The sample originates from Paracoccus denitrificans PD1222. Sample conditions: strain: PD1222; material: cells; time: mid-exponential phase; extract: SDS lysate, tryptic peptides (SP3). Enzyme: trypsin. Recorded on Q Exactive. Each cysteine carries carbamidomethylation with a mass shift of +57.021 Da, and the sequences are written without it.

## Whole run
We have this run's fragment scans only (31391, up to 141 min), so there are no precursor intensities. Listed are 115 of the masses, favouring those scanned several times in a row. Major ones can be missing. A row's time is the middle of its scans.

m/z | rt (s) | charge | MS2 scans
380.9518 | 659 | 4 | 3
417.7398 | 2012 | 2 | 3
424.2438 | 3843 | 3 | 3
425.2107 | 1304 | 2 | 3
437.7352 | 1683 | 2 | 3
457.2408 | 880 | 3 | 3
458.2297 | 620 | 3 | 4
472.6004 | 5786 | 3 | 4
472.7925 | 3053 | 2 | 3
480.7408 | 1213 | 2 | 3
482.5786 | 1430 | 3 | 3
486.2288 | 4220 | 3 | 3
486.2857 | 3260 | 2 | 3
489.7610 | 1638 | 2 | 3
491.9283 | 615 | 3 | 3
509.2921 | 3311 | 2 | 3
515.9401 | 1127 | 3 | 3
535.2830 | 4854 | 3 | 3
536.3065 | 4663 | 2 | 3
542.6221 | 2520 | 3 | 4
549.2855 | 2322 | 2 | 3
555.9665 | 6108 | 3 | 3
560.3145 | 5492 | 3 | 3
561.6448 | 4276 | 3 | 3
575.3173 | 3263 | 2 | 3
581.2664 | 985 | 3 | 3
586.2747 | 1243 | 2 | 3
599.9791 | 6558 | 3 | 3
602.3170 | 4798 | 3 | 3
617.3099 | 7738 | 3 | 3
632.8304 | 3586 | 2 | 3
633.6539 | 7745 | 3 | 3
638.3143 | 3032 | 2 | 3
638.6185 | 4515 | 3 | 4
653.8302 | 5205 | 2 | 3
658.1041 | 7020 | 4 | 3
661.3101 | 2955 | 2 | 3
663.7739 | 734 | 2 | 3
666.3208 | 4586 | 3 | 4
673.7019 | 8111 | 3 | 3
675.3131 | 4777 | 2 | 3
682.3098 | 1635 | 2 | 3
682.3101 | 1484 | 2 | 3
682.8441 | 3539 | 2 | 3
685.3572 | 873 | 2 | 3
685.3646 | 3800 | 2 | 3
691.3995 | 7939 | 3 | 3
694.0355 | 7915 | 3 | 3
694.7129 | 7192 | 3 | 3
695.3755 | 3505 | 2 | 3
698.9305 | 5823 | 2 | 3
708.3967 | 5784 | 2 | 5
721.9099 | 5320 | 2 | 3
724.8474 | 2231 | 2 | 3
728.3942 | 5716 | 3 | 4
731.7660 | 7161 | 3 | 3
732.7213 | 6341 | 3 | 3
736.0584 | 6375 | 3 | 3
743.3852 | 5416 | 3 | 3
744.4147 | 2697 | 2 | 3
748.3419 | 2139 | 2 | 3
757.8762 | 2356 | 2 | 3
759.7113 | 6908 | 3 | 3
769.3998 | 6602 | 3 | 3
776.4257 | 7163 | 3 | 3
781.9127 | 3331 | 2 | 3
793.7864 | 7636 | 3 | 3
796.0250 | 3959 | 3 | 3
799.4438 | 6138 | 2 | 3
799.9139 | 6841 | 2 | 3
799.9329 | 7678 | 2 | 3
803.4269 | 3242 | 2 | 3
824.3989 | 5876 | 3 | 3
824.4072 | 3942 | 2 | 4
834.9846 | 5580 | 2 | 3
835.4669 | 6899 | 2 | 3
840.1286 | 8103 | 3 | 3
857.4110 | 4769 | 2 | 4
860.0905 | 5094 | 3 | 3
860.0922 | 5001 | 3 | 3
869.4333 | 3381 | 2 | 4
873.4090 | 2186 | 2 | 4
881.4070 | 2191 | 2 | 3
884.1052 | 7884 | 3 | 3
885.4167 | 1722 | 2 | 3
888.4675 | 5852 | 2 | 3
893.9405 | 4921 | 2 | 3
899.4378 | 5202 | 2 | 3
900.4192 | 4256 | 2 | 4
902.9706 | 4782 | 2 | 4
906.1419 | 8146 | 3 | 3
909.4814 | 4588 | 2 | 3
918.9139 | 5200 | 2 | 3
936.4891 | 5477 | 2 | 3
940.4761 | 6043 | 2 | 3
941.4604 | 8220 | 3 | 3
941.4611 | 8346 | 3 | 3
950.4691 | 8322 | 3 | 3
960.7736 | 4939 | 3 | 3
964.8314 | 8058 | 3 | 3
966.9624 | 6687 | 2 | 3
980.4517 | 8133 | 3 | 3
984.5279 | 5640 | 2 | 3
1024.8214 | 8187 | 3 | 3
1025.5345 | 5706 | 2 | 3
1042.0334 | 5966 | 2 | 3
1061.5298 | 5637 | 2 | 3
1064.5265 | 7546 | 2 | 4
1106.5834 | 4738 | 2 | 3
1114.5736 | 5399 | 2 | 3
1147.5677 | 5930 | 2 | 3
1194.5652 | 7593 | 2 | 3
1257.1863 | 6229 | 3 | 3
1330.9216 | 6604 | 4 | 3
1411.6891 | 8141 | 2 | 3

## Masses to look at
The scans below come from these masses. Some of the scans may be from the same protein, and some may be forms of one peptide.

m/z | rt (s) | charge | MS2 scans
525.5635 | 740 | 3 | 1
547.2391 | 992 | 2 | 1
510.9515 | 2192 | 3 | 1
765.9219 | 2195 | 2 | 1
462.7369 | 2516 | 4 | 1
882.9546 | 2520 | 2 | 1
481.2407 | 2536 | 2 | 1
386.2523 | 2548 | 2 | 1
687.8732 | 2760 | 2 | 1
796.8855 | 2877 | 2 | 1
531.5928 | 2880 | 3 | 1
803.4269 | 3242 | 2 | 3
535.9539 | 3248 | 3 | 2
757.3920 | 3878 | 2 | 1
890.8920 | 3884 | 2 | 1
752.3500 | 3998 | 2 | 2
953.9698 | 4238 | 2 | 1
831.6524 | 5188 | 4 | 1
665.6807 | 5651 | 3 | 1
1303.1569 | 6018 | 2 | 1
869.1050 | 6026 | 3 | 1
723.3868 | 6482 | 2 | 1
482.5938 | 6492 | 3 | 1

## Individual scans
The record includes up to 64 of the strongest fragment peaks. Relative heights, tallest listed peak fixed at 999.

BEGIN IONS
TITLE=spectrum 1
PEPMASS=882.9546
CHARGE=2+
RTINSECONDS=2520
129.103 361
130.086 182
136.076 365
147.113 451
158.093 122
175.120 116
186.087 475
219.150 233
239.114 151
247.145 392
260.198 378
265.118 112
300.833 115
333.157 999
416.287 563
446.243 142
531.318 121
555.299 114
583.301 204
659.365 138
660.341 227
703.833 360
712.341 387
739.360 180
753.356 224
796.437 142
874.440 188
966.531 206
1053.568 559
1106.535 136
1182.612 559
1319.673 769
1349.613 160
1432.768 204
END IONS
Peak annotations: y1 = 147.113 | y2 = 260.198 | y4 = 416.287 | y5 = 531.318 | y6 = 659.365 | y7 = 796.437 | y9 = 966.531 | y10 = 1053.568 | y11 = 1182.612 | y12 = 1319.673 | y12(2+) = 660.341 | y13 = 1432.768 | b2 = 186.087 | b3 = 333.157 | b4 = 446.243 | b5 = 583.301 | b6 = 712.341 | b10 = 1106.535 | b12 = 1349.613 | b13(2+) = 703.833 | b14(2+) = 753.356 | y1-H2O = 129.103 | y1-NH3 = 130.086 | a2 = 158.093 | prec-NH3(2+) = 874.440
Likeliest peptide: NAFLHESGIHQDGVLK [99%]

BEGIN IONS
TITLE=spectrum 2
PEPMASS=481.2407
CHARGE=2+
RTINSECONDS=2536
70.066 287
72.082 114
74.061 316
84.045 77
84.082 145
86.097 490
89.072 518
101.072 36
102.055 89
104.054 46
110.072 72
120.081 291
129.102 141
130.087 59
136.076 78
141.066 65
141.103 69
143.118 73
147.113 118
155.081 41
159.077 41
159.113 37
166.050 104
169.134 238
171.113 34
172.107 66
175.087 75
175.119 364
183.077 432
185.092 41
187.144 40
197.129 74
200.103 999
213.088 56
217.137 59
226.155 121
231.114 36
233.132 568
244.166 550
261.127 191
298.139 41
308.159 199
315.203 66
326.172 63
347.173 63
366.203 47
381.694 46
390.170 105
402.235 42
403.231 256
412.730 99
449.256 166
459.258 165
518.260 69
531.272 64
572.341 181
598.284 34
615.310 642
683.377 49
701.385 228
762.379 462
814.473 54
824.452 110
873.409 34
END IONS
Peak annotations: y1 = 175.119 | y3 = 403.231 | y4 = 518.260 | y5 = 615.310 | y5(2+) = 308.159 | y6 = 762.379 | y6(2+) = 381.694 | b2 = 200.103 | b3 = 347.173 | y5-NH3 = 598.284 | y7-NH3 = 873.409 | b2-NH3 = 183.077 | a2 = 172.107 | int(PD-CO) = 185.092 | int(PD) = 213.088 | int(PDI) = 326.172 | immonium P = 70.066 | immonium Q-NH3 = 84.045 | immonium L/I = 86.097 | immonium Q = 101.072 | immonium F = 120.081
Likeliest peptide: AQFPDIDR [99%]
Likely also present: M(ox)LELGSAPK (2+, m/z 481.26): y1 = 147.113 | y2 = 244.166 | b2 = 261.127 | y3 = 315.203 | b3 = 390.170 | y4 = 402.235 | y5 = 459.258 | y6 = 572.341 | y7 = 701.385 | y8 = 814.473

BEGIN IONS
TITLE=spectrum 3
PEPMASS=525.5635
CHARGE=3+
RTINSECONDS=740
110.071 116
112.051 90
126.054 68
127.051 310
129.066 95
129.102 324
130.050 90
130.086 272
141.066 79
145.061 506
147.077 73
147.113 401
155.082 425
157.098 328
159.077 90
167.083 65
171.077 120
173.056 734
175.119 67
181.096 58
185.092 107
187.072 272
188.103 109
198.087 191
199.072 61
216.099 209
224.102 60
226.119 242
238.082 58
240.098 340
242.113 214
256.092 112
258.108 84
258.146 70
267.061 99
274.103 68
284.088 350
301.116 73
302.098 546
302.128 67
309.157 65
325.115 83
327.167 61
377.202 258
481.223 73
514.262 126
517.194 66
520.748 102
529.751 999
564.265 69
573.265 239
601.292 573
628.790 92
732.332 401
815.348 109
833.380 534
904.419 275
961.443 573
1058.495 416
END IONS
Peak annotations: y1 = 147.113 | y3 = 377.202 | y4 = 514.262 | y5 = 601.292 | y6 = 732.332 | y7 = 833.380 | y8 = 904.419 | y9 = 961.443 | y9(2+) = 481.223 | y10 = 1058.495 | y10(2+) = 529.751 | y11(2+) = 573.265 | b2 = 173.056 | b3 = 302.098 | b5 = 517.194 | y1-H2O = 129.102 | y1-NH3 = 130.086 | y2-H2O = 258.146 | y10-H2O(2+) = 520.748 | y11-H2O(2+) = 564.265 | y12-NH3(2+) = 628.790 | b3-H2O = 284.088 | a2 = 145.061 | a3 = 274.103 | int(GA) = 129.066 | int(PG) = 155.082 | int(SP-CO) = 157.098 | int(GE-CO) = 159.077 | int(SP-H2O) = 167.083 | int(SP) = 185.092 | int(GE) = 187.072 | int(QS-CO) = 188.103 | int(QS-H2O) = 198.087 | int(QS) = 216.099 | int(SPG-H2O) = 224.102 | int(PGA) = 226.119 | int(EQ-H2O) = 240.098 | int(SPG) = 242.113 | int(EQ) = 258.108 | int(PGAT) = 327.167 | immonium H = 110.071
Likeliest peptide: DGEQSPGATMSHTEK [99%]

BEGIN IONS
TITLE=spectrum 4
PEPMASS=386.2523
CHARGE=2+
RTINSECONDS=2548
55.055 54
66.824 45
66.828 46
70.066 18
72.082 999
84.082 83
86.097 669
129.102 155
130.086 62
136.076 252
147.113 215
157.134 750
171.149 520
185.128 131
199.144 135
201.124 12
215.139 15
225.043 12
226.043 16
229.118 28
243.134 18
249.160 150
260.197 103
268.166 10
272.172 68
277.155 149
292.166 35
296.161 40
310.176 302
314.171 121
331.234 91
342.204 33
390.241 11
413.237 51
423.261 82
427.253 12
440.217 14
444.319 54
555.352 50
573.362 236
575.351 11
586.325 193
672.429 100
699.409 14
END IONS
Peak annotations: y1 = 147.113 | y2 = 260.197 | y3 = 331.234 | y4 = 444.319 | y5 = 573.362 | y6 = 672.429 | b2 = 199.144 | y1-H2O = 129.102 | y1-NH3 = 130.086 | y5-H2O = 555.352 | b3-H2O = 310.176 | b4-H2O = 423.261 | a2 = 171.149 | int(IA-CO) = 157.134 | int(IA) = 185.128 | int(VE-CO) = 201.124 | int(EI-CO) = 215.139 | int(VE) = 229.118 | int(EI) = 243.134 | int(EIA-H2O) = 296.161 | int(EIA) = 314.171 | int(VEI) = 342.204 | int(VEIA) = 413.237 | int(EIAI) = 427.253 | immonium V = 72.082 | immonium K-NH3 = 84.082 | immonium L/I = 86.097
Likeliest peptide: VVEIAIK [99%]

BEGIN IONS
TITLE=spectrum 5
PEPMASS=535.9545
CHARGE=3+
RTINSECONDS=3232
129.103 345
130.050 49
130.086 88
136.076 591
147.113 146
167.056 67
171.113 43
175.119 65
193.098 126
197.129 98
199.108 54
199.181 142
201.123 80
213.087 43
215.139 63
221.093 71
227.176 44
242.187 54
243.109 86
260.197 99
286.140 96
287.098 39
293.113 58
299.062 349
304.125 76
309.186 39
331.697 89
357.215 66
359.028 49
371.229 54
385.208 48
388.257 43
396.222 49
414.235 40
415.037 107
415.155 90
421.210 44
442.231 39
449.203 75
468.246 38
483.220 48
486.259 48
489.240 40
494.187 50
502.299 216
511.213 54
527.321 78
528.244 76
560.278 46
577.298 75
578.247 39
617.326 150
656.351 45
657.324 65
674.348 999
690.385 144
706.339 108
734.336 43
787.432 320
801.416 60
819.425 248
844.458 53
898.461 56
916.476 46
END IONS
Peak annotations: y1 = 147.113 | y2 = 260.197 | y3 = 388.257 | y4 = 502.299 | y5 = 617.326 | y6 = 674.348 | y7 = 787.432 | y8 = 916.476 | b2 = 242.187 | b3 = 357.215 | b5 = 527.321 | b6 = 690.385 | b7 = 819.425 | y1-H2O = 129.103 | y1-NH3 = 130.086 | y3-NH3 = 371.229 | y6-NH3 = 657.324 | y8-H2O = 898.461 | b7-H2O = 801.416 | b9-H2O(2+) = 486.259 | int(LG) = 171.113 | int(GY-CO) = 193.098 | int(GY) = 221.093 | int(NQ) = 243.109 | int(DLG) = 286.140 | int(GDN) = 287.098 | int(YE) = 293.113 | int(KDLG) = 414.235 | int(GDNQ) = 415.155 | int(DLGY) = 449.203 | immonium Y = 136.076
Likeliest peptide: LKDLGYELGDNQLK [99%]

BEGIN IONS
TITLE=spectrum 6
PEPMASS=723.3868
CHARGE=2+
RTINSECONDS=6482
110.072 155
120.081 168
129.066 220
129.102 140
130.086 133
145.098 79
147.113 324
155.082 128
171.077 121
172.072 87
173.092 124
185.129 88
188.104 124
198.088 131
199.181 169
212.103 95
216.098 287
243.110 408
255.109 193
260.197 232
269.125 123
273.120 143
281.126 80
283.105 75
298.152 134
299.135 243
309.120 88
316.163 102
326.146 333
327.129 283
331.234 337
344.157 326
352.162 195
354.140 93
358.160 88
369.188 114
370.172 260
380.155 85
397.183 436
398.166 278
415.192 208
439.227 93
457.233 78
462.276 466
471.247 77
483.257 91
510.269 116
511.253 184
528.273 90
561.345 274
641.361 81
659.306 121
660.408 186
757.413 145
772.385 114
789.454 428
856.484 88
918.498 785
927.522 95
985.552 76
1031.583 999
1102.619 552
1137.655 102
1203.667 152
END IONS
Peak annotations: y1 = 147.113 | y2 = 260.197 | y3 = 331.234 | y4 = 462.276 | y5 = 561.345 | y6 = 660.408 | y7 = 789.454 | y8 = 918.498 | y9 = 1031.583 | y10 = 1102.619 | y11 = 1203.667 | b2 = 129.066 | b3 = 243.110 | b4 = 344.157 | b5 = 415.192 | b6 = 528.273 | y1-H2O = 129.102 | y1-NH3 = 130.086 | b4-H2O = 326.146 | b4-NH3 = 327.129 | b5-H2O = 397.183 | b5-NH3 = 398.166 | b6-H2O = 510.269 | b6-NH3 = 511.253 | a4 = 316.163 | int(TA-CO) = 145.098 | int(TA-H2O) = 155.082 | int(GN) = 172.072 | int(TA) = 173.092 | int(AL) = 185.129 | int(NT-CO) = 188.104 | int(NT-H2O) = 198.088 | int(NT) = 216.098 | int(GNT-H2O) = 255.109 | int(GNT) = 273.120 | int(EEV) = 358.160 | int(EEVV) = 457.233 | int(LEEV) = 471.247
Likeliest peptide: AGNTALEEVVMALK [99%]

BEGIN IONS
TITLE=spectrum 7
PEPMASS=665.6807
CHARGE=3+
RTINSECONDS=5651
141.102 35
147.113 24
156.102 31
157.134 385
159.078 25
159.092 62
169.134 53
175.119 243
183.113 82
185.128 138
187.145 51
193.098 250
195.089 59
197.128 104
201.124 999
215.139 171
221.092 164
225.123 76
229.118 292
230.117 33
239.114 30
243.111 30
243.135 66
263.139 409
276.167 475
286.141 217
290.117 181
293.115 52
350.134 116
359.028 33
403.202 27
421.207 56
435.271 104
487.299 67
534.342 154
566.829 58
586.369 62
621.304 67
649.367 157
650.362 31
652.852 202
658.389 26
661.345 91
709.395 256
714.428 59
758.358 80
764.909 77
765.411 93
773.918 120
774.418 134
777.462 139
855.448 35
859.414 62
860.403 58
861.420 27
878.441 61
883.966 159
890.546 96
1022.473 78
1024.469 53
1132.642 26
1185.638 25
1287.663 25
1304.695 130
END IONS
Peak annotations: y1 = 175.119 | y3 = 435.271 | y4 = 534.342 | y5 = 649.367 | y6 = 777.462 | y7 = 890.546 | y9 = 1132.642 | y9(2+) = 566.829 | y11 = 1304.695 | y11(2+) = 652.852 | y12(2+) = 709.395 | y13(2+) = 773.918 | y14(2+) = 855.448 | y15(2+) = 883.966 | b2 = 229.118 | b3 = 286.141 | y11-NH3 = 1287.663 | y13-H2O(2+) = 764.909 | a2 = 201.124 | int(GY-CO) = 193.098 | int(EL-CO) = 215.139 | int(GY) = 221.092 | int(EL-H2O) = 225.123 | int(NQ) = 243.111 | int(EL) = 243.135 | int(YE) = 293.115 | int(GYE) = 350.134 | y13-H2O(2+) iso1 = 765.411 | y13(2+) iso1 = 774.418
Likeliest peptide: DLGYELGDNQLKDVFIR [99%]
Likely also present: AIQTLLGHADLGTTEIYTHVMDTR (4+, m/z 664.84): b2 = 185.128 | y2 = 276.167 | y5 = 621.304 | y6 = 758.358 | y7 = 859.414 | y8 = 1022.473

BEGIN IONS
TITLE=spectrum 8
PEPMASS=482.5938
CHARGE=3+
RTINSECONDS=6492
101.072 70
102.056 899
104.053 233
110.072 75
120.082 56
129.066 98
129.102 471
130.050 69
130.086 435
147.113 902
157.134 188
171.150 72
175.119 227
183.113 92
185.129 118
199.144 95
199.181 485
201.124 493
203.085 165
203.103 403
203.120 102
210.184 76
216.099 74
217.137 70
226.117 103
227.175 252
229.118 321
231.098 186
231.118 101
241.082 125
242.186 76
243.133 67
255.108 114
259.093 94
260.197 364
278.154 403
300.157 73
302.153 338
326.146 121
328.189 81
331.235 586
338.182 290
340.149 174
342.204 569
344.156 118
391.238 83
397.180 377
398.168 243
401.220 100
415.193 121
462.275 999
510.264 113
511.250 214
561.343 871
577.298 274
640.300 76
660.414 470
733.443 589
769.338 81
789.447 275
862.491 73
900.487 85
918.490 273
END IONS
Same neutral mass as scan 6, at another charge and at about the same time. The peaks in common include that scan's y1, y2, y3, y4, y5, y6, y7 and y8.
Peak annotations: y1 = 147.113 | y2 = 260.197 | y3 = 331.235 | y4 = 462.275 | y5 = 561.343 | y6 = 660.414 | y7 = 789.447 | y8 = 918.490 | b2 = 129.066 | b4 = 344.156 | b5 = 415.193 | y1-H2O = 129.102 | y1-NH3 = 130.086 | y2-H2O = 242.186 | y8-H2O = 900.487 | b4-H2O = 326.146 | b5-H2O = 397.180 | b5-NH3 = 398.168 | b6-H2O = 510.264 | b6-NH3 = 511.250 | b7-NH3 = 640.300 | b8-NH3 = 769.338 | a2 = 101.072 | int(AL-CO) = 157.134 | int(VV-CO) = 171.150 | int(AL) = 185.129 | int(VV) = 199.144 | int(EV-CO) = 201.124 | int(MA) = 203.085 | int(VM-CO) = 203.120 | int(NT) = 216.099 | int(EV) = 229.118 | int(EE-CO) = 231.098 | int(VM) = 231.118 | int(EE-H2O) = 241.082 | int(LE) = 243.133 | int(EE) = 259.093 | int(VMA) = 302.153 | int(EVV) = 328.189 | int(VVMA) = 401.220 | immonium E = 102.056 | immonium M = 104.053
Likeliest peptide: AGNTALEEVVMALK [99%]

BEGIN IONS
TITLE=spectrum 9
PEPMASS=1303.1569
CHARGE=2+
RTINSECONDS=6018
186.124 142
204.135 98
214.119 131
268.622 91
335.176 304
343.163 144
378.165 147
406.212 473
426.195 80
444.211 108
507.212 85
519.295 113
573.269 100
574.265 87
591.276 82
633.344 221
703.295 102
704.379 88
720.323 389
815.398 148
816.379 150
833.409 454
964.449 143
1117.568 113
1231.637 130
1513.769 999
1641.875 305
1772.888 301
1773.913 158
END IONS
Peak annotations: y2 = 204.135 | y3 = 335.176 | y4 = 406.212 | y5 = 519.295 | y6 = 633.344 | y7 = 704.379 | y11 = 1117.568 | y15 = 1513.769 | y16 = 1641.875 | b2 = 214.119 | b3 = 343.163 | b4 = 444.211 | b5 = 591.276 | b6 = 720.323 | b7 = 833.409 | b8 = 964.449 | b16 = 1772.888 | b4-H2O = 426.195 | b5-H2O = 573.269 | b6-NH3 = 703.295 | b7-H2O = 815.398 | b7-NH3 = 816.379 | a2 = 186.124 | int(ETF) = 378.165 | int(ETFE) = 507.212
Likeliest peptide: NVETFEIMKPADIGLNEANIAMGK [99%]

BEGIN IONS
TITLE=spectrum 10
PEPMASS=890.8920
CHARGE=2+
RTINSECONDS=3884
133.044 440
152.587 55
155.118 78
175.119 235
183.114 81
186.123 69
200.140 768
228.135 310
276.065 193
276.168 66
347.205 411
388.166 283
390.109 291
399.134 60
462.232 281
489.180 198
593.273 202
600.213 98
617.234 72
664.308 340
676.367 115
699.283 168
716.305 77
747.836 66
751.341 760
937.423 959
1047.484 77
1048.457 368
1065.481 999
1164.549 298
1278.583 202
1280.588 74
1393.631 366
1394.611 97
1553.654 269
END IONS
Peak annotations: y1 = 175.119 | y2 = 276.168 | y3 = 347.205 | y4 = 462.232 | y5 = 593.273 | y6 = 664.308 | y7 = 751.341 | y8 = 937.423 | y9 = 1065.481 | y10 = 1164.549 | y11 = 1278.583 | y12 = 1393.631 | y13 = 1553.654 | b2 = 228.135 | b3 = 388.166 | b5 = 617.234 | b6 = 716.305 | y9-NH3 = 1048.457 | b5-NH3 = 600.213 | b6-NH3 = 699.283 | a2 = 200.140 | int(CD) = 276.065 | int(CDN) = 390.109 | int(CDNV) = 489.180 | immonium C(cam) = 133.044
Likeliest peptide: NLCDNVQWSAMDATR [99%]

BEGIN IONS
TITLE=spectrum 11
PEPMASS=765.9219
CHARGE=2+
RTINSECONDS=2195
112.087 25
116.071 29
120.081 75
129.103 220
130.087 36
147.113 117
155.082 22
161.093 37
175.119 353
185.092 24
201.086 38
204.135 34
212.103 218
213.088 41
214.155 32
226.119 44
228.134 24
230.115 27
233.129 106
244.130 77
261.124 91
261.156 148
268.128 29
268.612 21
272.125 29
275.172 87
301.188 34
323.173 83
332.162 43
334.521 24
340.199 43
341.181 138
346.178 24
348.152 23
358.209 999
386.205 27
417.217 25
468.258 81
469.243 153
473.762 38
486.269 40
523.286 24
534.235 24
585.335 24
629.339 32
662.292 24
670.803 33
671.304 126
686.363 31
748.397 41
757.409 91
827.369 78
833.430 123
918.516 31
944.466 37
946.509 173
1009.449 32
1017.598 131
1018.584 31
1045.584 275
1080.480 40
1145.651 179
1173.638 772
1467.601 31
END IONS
Peak annotations: y1 = 147.113 | y2 = 261.156 | y3 = 358.209 | y4 = 486.269 | y5 = 585.335 | b6 = 629.339 | b7 = 686.363 | b8 = 833.430 | b8(2+) = 417.217 | b9 = 946.509 | b9(2+) = 473.762 | b10 = 1045.584 | b10(2+) = 523.286 | b11 = 1173.638 | y1-H2O = 129.103 | y1-NH3 = 130.087 | y2-NH3 = 244.130 | y3-H2O = 340.199 | y3-NH3 = 341.181 | y4-H2O = 468.258 | y4-NH3 = 469.243 | a9 = 918.516 | a11 = 1145.651 | prec-NH3(2+) = 757.409 | int(PN) = 212.103 | int(QP) = 226.119 | int(VQ) = 228.134 | int(VSQA) = 386.205 | immonium R-NH3 = 112.087 | immonium F = 120.081
Likeliest peptide: RVSQASGFLVQPNK [99%]

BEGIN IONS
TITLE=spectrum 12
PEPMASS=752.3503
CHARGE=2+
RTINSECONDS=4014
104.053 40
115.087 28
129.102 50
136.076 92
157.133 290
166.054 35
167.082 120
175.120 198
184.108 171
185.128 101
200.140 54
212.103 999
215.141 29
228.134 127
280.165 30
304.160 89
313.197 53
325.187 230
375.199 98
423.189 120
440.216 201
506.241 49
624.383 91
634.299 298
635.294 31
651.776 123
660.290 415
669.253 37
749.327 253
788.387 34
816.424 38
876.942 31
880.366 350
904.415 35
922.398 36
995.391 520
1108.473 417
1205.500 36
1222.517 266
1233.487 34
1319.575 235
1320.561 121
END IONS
Peak annotations: y1 = 175.120 | y2 = 304.160 | y3 = 375.199 | y4 = 506.241 | y5 = 634.299 | y6 = 749.327 | y7 = 880.366 | y8 = 995.391 | y9 = 1108.473 | y10 = 1222.517 | y11 = 1319.575 | y11(2+) = 660.290 | b2 = 185.128 | y10-NH3 = 1205.500 | y11-NH3(2+) = 651.776 | a2 = 157.133 | int(PN-CO) = 184.108 | int(NL-CO) = 200.140 | int(PN) = 212.103 | int(NL) = 228.134 | int(IPN) = 325.187 | int(PNLD) = 440.216 | immonium M = 104.053
Likeliest peptide: AIPNLDMDQMAER [99%]

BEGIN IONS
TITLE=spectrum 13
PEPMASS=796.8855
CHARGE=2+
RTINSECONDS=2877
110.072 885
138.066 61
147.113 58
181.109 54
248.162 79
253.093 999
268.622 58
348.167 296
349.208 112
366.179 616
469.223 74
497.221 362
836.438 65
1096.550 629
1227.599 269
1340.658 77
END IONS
Peak annotations: y1 = 147.113 | y2 = 248.162 | y3 = 349.208 | y8 = 836.438 | y10 = 1096.550 | y11 = 1227.599 | y12 = 1340.658 | b2 = 253.093 | b3 = 366.179 | b4 = 497.221 | b3-H2O = 348.167 | a4 = 469.223 | immonium H = 110.072
Likeliest peptide: HDIMPYTTGIDTTK [99%]

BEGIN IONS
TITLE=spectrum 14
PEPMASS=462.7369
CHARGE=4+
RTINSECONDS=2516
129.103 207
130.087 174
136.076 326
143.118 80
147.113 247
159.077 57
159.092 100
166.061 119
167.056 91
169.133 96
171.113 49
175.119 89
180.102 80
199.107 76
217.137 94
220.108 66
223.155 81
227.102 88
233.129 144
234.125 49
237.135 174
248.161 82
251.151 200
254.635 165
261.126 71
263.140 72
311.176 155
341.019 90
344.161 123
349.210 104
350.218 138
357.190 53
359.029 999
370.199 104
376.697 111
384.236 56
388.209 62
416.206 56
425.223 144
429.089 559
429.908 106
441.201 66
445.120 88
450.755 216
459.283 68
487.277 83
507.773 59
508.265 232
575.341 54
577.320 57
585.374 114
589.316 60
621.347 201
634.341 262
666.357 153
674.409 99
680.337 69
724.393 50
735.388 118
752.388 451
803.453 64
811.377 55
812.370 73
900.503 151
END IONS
Against scan 13, this peptide measures about 255.16 Da heavier. Recurring here: scan 13's y1, y2 and y3. Shifted by that mass: that scan's b2 to 508.265 (b4 here), b3 to 621.347 (b5 here), b4 to 752.388 (b6 here).
Peak annotations: y1 = 147.113 | y2 = 248.161 | y3 = 349.210 | y5 = 577.320 | y6 = 634.341 | y7 = 735.388 | b4 = 508.265 | b4(2+) = 254.635 | b5 = 621.347 | b5(2+) = 311.176 | b6 = 752.388 | b6(2+) = 376.697 | b7(2+) = 425.223 | y1-H2O = 129.103 | y1-NH3 = 130.087 | a6 = 724.393 | immonium Y = 136.076
Likeliest peptide: VRHDIMPYTTGIDTTK [99%]
Likely also present: VHLHPEVDVTIK (3+, m/z 462.93): b2 = 237.135 | b3 = 350.218 | b4 = 487.277 | y5 = 575.341 | y6 = 674.409 | y7 = 803.453 | y8 = 900.503

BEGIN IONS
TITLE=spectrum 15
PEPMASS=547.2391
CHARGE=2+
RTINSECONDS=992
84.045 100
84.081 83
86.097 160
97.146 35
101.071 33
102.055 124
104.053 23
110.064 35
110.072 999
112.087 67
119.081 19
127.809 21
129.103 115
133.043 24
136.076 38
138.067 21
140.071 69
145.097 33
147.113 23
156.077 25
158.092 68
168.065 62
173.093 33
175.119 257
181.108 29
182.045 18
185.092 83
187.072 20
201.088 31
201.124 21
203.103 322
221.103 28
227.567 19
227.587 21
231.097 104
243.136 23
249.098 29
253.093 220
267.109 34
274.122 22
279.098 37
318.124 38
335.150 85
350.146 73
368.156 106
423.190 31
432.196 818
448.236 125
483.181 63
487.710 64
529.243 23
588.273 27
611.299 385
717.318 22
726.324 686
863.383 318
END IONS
Peak annotations: y1 = 175.119 | y2 = 335.150 | y3 = 448.236 | y4 = 611.299 | y5 = 726.324 | y6 = 863.383 | y6(2+) = 432.196 | b2 = 231.097 | b3 = 368.156 | b4 = 483.181 | y1-NH3 = 158.092 | y2-NH3 = 318.124 | y6-H2O(2+) = 423.190 | y7-H2O(2+) = 487.710 | b3-H2O = 350.146 | a2 = 203.103 | int(EH-H2O) = 249.098 | int(HD) = 253.093 | int(EH) = 267.109 | int(LC) = 274.122 | int(DY) = 279.098 | int(HDYL) = 529.243 | immonium E-H2O = 84.045 | immonium L/I = 86.097 | immonium E = 102.055 | immonium H = 110.072 | immonium R-NH3 = 112.087 | immonium C(cam) = 133.043 | immonium Y = 136.076
Likeliest peptide: TEHDYLCR [99%]

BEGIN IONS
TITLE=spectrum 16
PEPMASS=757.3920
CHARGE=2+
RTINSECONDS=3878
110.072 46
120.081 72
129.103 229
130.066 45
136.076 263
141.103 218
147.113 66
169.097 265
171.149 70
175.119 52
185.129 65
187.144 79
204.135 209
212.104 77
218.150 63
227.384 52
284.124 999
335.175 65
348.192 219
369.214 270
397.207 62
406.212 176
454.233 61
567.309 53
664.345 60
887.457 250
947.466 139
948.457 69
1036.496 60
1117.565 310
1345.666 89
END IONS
Against scan 9, this peptide measures about 1091.53 Da lighter. The peaks in common include scan 9's y2, y3, y4 and y11.
Peak annotations: y1 = 147.113 | y2 = 204.135 | y3 = 335.175 | y4 = 406.212 | y9 = 947.466 | y11 = 1117.565 | y13 = 1345.666 | b2 = 169.097 | b3 = 284.124 | b4 = 397.207 | b5 = 454.233 | b6 = 567.309 | y1-H2O = 129.103 | y13-H2O(2+) = 664.345 | a2 = 141.103 | a4 = 369.214 | int(IA) = 185.129
Likeliest peptide: PADIGLNEANIAMGK [90%]

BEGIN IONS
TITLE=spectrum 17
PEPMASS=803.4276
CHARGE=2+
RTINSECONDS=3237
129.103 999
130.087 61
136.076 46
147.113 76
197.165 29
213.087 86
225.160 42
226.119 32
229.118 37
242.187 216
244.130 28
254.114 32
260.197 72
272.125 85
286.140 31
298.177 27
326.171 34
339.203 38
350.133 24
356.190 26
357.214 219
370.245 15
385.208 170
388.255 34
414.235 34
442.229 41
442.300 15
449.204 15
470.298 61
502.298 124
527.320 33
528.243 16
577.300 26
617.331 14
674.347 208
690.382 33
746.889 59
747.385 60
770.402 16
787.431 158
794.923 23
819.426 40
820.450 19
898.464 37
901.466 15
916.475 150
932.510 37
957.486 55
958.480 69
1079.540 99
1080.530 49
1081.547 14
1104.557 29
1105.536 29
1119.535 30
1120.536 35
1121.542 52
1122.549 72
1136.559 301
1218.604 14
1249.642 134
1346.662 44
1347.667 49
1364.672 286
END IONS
Same neutral mass as scan 5, at another charge and at about the same time. The peaks in common include that scan's y1, y2, y3, y4, y5, y6, y7 and y8.
Peak annotations: y1 = 147.113 | y2 = 260.197 | y3 = 388.255 | y4 = 502.298 | y5 = 617.331 | y6 = 674.347 | y7 = 787.431 | y8 = 916.475 | y9 = 1079.540 | y10 = 1136.559 | y11 = 1249.642 | y12 = 1364.672 | y13(2+) = 746.889 | b2 = 242.187 | b3 = 357.214 | b4 = 470.298 | b5 = 527.320 | b6 = 690.382 | b7 = 819.426 | b8 = 932.510 | b10 = 1104.557 | b11 = 1218.604 | b12 = 1346.662 | y1-H2O = 129.103 | y1-NH3 = 130.087 | y3-H2O = 370.245 | y7-NH3 = 770.402 | y8-H2O = 898.464 | y10-NH3 = 1119.535 | b2-NH3 = 225.160 | b3-H2O = 339.203 | a4 = 442.300 | prec-NH3(2+) = 794.923 | int(DL) = 229.118 | int(KD) = 244.130 | int(DLG) = 286.140 | int(GYE) = 350.133 | int(KDLG) = 414.235 | int(DLGY) = 449.204 | immonium Y = 136.076 | y13(2+) iso1 = 747.385 | y10-NH3 iso1 = 1120.536 | b12 iso1 = 1347.667
Likeliest peptide: LKDLGYELGDNQLK [99%]

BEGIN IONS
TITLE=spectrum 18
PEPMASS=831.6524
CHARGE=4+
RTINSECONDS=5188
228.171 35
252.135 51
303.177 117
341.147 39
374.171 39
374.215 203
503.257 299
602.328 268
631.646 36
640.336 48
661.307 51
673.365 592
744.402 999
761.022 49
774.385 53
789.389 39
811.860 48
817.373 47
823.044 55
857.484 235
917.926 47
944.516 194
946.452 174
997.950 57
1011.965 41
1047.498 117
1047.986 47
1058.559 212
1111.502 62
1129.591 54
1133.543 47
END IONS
Peak annotations: y3 = 303.177 | y4 = 374.215 | y5 = 503.257 | y5(2+) = 252.135 | y6 = 602.328 | y7 = 673.365 | y8 = 744.402 | y9 = 857.484 | y10 = 944.516 | y12 = 1129.591 | b7 = 640.336 | b11 = 1058.559 | b17(2+) = 917.926 | b18(2+) = 946.452 | b19(2+) = 1011.965 | b20(2+) = 1047.498 | b22(2+) = 1133.543 | b24(3+) = 823.044 | int(PGAD) = 341.147
Likeliest peptide: VPGADTVVFATHCHNDLGMATANSLAAVEAGAR [99%]

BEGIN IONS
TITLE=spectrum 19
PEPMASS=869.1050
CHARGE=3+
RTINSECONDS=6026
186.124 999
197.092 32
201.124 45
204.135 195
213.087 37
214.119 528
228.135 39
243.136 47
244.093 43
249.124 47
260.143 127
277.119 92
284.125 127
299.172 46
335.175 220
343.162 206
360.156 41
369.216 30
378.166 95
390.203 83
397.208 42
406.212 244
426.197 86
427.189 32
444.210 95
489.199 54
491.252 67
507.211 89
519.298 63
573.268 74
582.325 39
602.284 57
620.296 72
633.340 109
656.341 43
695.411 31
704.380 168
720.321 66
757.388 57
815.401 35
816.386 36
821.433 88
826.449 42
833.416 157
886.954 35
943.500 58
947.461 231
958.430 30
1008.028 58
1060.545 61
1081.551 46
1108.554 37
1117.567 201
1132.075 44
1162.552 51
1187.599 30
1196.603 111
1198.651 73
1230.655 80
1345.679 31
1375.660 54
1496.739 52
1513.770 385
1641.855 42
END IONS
Same neutral mass as scan 9, in a different charge state and at about the same time. The peaks in common include that scan's y3, y4, y5, y6, y7, y11, y15 and y16.
Peak annotations: y2 = 204.135 | y3 = 335.175 | y4 = 406.212 | y5 = 519.298 | y6 = 633.340 | y7 = 704.380 | y9 = 947.461 | y10 = 1060.545 | y11 = 1117.567 | y12 = 1230.655 | y13 = 1345.679 | y15 = 1513.770 | y15(2+) = 757.388 | y16 = 1641.855 | y16(2+) = 821.433 | y18(2+) = 943.500 | y19(2+) = 1008.028 | y20(2+) = 1081.551 | y21(2+) = 1132.075 | y22(2+) = 1196.603 | b2 = 214.119 | b3 = 343.162 | b4 = 444.210 | b6 = 720.321 | b12 = 1375.660 | b16(2+) = 886.954 | y15-NH3 = 1496.739 | y22-H2O(2+) = 1187.599 | b2-NH3 = 197.092 | b4-H2O = 426.197 | b5-H2O = 573.268 | b7-H2O = 815.401 | b7-NH3 = 816.386 | a2 = 186.124 | int(LN) = 228.135 | int(EI) = 243.136 | int(NE) = 244.093 | int(TF) = 249.124 | int(MK) = 260.143 | int(FE) = 277.119 | int(PAD) = 284.125 | int(ANI) = 299.172 | int(ETF-H2O) = 360.156 | int(ETF) = 378.166 | int(FEI) = 390.203 | int(PADI) = 397.208 | int(TFEI) = 491.252 | int(ETFE) = 507.211
Likeliest peptide: NVETFEIMKPADIGLNEANIAMGK [99%]

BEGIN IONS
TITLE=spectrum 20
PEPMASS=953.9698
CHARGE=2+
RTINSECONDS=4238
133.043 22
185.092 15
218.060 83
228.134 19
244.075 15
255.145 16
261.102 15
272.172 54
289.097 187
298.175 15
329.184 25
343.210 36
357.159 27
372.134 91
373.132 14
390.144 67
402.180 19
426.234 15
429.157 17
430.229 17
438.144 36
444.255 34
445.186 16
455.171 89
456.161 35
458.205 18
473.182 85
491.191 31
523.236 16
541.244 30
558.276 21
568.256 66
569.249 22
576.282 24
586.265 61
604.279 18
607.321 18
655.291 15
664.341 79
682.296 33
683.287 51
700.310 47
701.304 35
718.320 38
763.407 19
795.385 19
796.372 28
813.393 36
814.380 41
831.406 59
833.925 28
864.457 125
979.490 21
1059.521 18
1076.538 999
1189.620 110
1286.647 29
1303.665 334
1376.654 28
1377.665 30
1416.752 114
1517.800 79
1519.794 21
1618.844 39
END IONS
Peak annotations: y2 = 272.172 | y3 = 343.210 | y4 = 444.255 | y5 = 607.321 | y6 = 664.341 | y7 = 763.407 | y8 = 864.457 | y9 = 979.490 | y10 = 1076.538 | y11 = 1189.620 | y12 = 1303.665 | y13 = 1416.752 | y14 = 1517.800 | y15 = 1618.844 | b2 = 218.060 | b3 = 289.097 | b4 = 390.144 | b5 = 491.191 | b6 = 604.279 | b7 = 718.320 | b8 = 831.406 | y2-NH3 = 255.145 | y12-NH3 = 1286.647 | b4-H2O = 372.134 | b5-H2O = 473.182 | b6-H2O = 586.265 | b7-H2O = 700.310 | b8-H2O = 813.393 | b8-NH3 = 814.380 | a1 = 133.043 | a3 = 261.102 | a6 = 576.282 | int(IN) = 228.134 | int(TIN) = 329.184 | int(TTIN) = 430.229
Likeliest peptide: CGATTINIPDTVGYTAPR [99%]

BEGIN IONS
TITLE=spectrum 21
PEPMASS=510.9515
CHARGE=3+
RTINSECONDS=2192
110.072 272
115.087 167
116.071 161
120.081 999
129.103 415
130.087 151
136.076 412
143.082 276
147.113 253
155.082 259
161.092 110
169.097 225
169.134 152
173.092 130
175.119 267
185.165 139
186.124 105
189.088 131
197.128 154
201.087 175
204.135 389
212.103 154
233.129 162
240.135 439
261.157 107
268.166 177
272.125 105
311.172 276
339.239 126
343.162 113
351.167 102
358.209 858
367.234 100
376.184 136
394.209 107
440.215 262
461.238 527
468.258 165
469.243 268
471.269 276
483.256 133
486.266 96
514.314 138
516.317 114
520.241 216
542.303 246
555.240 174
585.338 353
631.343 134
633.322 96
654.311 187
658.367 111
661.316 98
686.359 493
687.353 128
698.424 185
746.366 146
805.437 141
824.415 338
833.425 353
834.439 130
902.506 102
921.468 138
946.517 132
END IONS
The same neutral mass as scan 11, in a different charge state and at about the same time. Shared peaks include that scan's b7, b8, b9, y1, y2, y3, y4 and y5.
Peak annotations: y1 = 147.113 | y2 = 261.157 | y3 = 358.209 | y4 = 486.266 | y5 = 585.338 | y6 = 698.424 | y8 = 902.506 | b4 = 471.269 | b5 = 542.303 | b7 = 686.359 | b8 = 833.425 | b9 = 946.517 | y1-H2O = 129.103 | y1-NH3 = 130.087 | y4-H2O = 468.258 | y4-NH3 = 469.243 | a5 = 514.314 | a7 = 658.367 | a8 = 805.437 | immonium F = 120.081
Likeliest peptide: RVSQASGFLVQPNK [99%]

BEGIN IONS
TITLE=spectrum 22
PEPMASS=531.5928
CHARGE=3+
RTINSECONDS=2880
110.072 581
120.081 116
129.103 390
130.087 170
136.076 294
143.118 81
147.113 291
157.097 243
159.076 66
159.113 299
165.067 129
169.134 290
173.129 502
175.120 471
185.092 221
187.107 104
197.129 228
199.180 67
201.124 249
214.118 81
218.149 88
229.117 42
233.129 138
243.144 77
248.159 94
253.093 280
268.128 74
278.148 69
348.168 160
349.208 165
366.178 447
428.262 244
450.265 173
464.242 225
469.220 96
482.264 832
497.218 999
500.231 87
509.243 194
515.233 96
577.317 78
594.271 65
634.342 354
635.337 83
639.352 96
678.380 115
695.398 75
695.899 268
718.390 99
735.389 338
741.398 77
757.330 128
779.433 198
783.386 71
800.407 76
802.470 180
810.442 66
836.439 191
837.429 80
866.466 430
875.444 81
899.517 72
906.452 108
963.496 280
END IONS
Same neutral mass as scan 13, at another charge and at about the same time. The peaks in common include that scan's b2, b3, b4, y1, y2, y3 and y8.
Peak annotations: y1 = 147.113 | y2 = 248.159 | y3 = 349.208 | y5 = 577.317 | y6 = 634.342 | y7 = 735.389 | y8 = 836.439 | b2 = 253.093 | b3 = 366.178 | b4 = 497.218 | b5 = 594.271 | b6 = 757.330 | y1-H2O = 129.103 | y1-NH3 = 130.087 | b3-H2O = 348.168 | a4 = 469.220 | immonium H = 110.072 | immonium Y = 136.076
Likeliest peptide: HDIMPYTTGIDTTK [99%]

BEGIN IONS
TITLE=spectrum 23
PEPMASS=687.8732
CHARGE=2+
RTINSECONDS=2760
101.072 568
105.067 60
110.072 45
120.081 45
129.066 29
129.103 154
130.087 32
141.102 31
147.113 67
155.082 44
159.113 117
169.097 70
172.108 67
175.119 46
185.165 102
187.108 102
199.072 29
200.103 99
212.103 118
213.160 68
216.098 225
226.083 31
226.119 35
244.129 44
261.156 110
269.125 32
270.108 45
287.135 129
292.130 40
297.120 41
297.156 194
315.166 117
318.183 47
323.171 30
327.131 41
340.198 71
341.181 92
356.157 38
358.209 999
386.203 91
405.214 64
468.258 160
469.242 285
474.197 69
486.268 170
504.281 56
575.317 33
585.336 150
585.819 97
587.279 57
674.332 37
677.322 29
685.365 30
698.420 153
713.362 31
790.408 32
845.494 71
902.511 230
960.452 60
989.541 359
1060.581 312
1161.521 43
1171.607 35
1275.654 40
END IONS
Compared with scan 11, this peptide measures about 156.10 Da lighter. The peaks in common include that scan's y1, y2, y3, y4 and y5. Moved by the same mass: scan 11's b8 to 677.322 (b7 here), b9 to 790.408 (b8 here).
Peak annotations: y1 = 147.113 | y2 = 261.156 | y3 = 358.209 | y4 = 486.268 | y5 = 585.336 | y6 = 698.420 | y7 = 845.494 | y8 = 902.511 | y9 = 989.541 | y10 = 1060.581 | b2 = 187.108 | b3 = 315.166 | b4 = 386.203 | b7 = 677.322 | b8 = 790.408 | y1-H2O = 129.103 | y1-NH3 = 130.087 | y2-NH3 = 244.129 | y3-H2O = 340.198 | y3-NH3 = 341.181 | y4-H2O = 468.258 | y4-NH3 = 469.242 | y11-NH3 = 1171.607 | y11-H2O(2+) = 585.819 | b2-H2O = 169.097 | b3-H2O = 297.156 | a2 = 159.113 | int(QA-CO) = 172.108 | int(LV-CO) = 185.165 | int(QA) = 200.103 | int(PN) = 212.103 | int(LV) = 213.160 | int(SQ) = 216.098 | int(QP) = 226.119 | int(SQA-H2O) = 269.125 | int(SQA) = 287.135 | int(SGF) = 292.130 | int(GFL) = 318.183 | int(SGFL) = 405.214 | immonium Q = 101.072 | immonium F = 120.081
Likeliest peptide: VSQASGFLVQPNK [99%]

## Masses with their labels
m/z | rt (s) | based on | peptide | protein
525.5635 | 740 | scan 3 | DGEQSPGATMSHTEK | leuA
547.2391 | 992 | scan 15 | TEHDYLCR | leuA
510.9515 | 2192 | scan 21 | RVSQASGFLVQPNK | leuA
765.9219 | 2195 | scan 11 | RVSQASGFLVQPNK | leuA
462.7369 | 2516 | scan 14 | VRHDIMPYTTGIDTTK | leuA
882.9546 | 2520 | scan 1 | NAFLHESGIHQDGVLK | leuA
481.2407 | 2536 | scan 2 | AQFPDIDR | leuA
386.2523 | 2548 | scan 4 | VVEIAIK | leuA
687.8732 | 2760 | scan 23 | VSQASGFLVQPNK | leuA
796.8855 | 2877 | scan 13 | HDIMPYTTGIDTTK | leuA
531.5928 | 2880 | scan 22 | HDIMPYTTGIDTTK | leuA
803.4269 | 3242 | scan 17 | LKDLGYELGDNQLK | leuA
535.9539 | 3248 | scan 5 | LKDLGYELGDNQLK | leuA
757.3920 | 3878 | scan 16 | PADIGLNEANIAMGK | leuA
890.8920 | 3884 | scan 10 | NLCDNVQWSAMDATR | leuA
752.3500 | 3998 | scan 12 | AIPNLDMDQMAER | leuA
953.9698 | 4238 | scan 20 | CGATTINIPDTVGYTAPR | leuA
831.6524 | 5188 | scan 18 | VPGADTVVFATHCHNDLGMATANSLAAVEAGAR | leuA
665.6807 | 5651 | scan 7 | DLGYELGDNQLKDVFIR | leuA
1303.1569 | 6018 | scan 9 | NVETFEIMKPADIGLNEANIAMGK | leuA
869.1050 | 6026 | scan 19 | NVETFEIMKPADIGLNEANIAMGK | leuA
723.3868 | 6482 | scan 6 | AGNTALEEVVMALK | leuA
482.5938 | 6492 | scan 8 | AGNTALEEVVMALK | leuA

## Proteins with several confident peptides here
- Scans 1, 2, 3, 4, 5, 6, 7, 8, 9, 10, 11, 12, 13, 14, 15, 16, 17, 18, 19, 20, 21, 22 and 23: 18 peptides of 2-isopropylmalate synthase (leuA, A1B9A2). These scans cover residues 16-30, 78-85, 110-122, 132-179, 192-224, 237-266, 273-286, 292-331 and 342-360 of its 520 residues.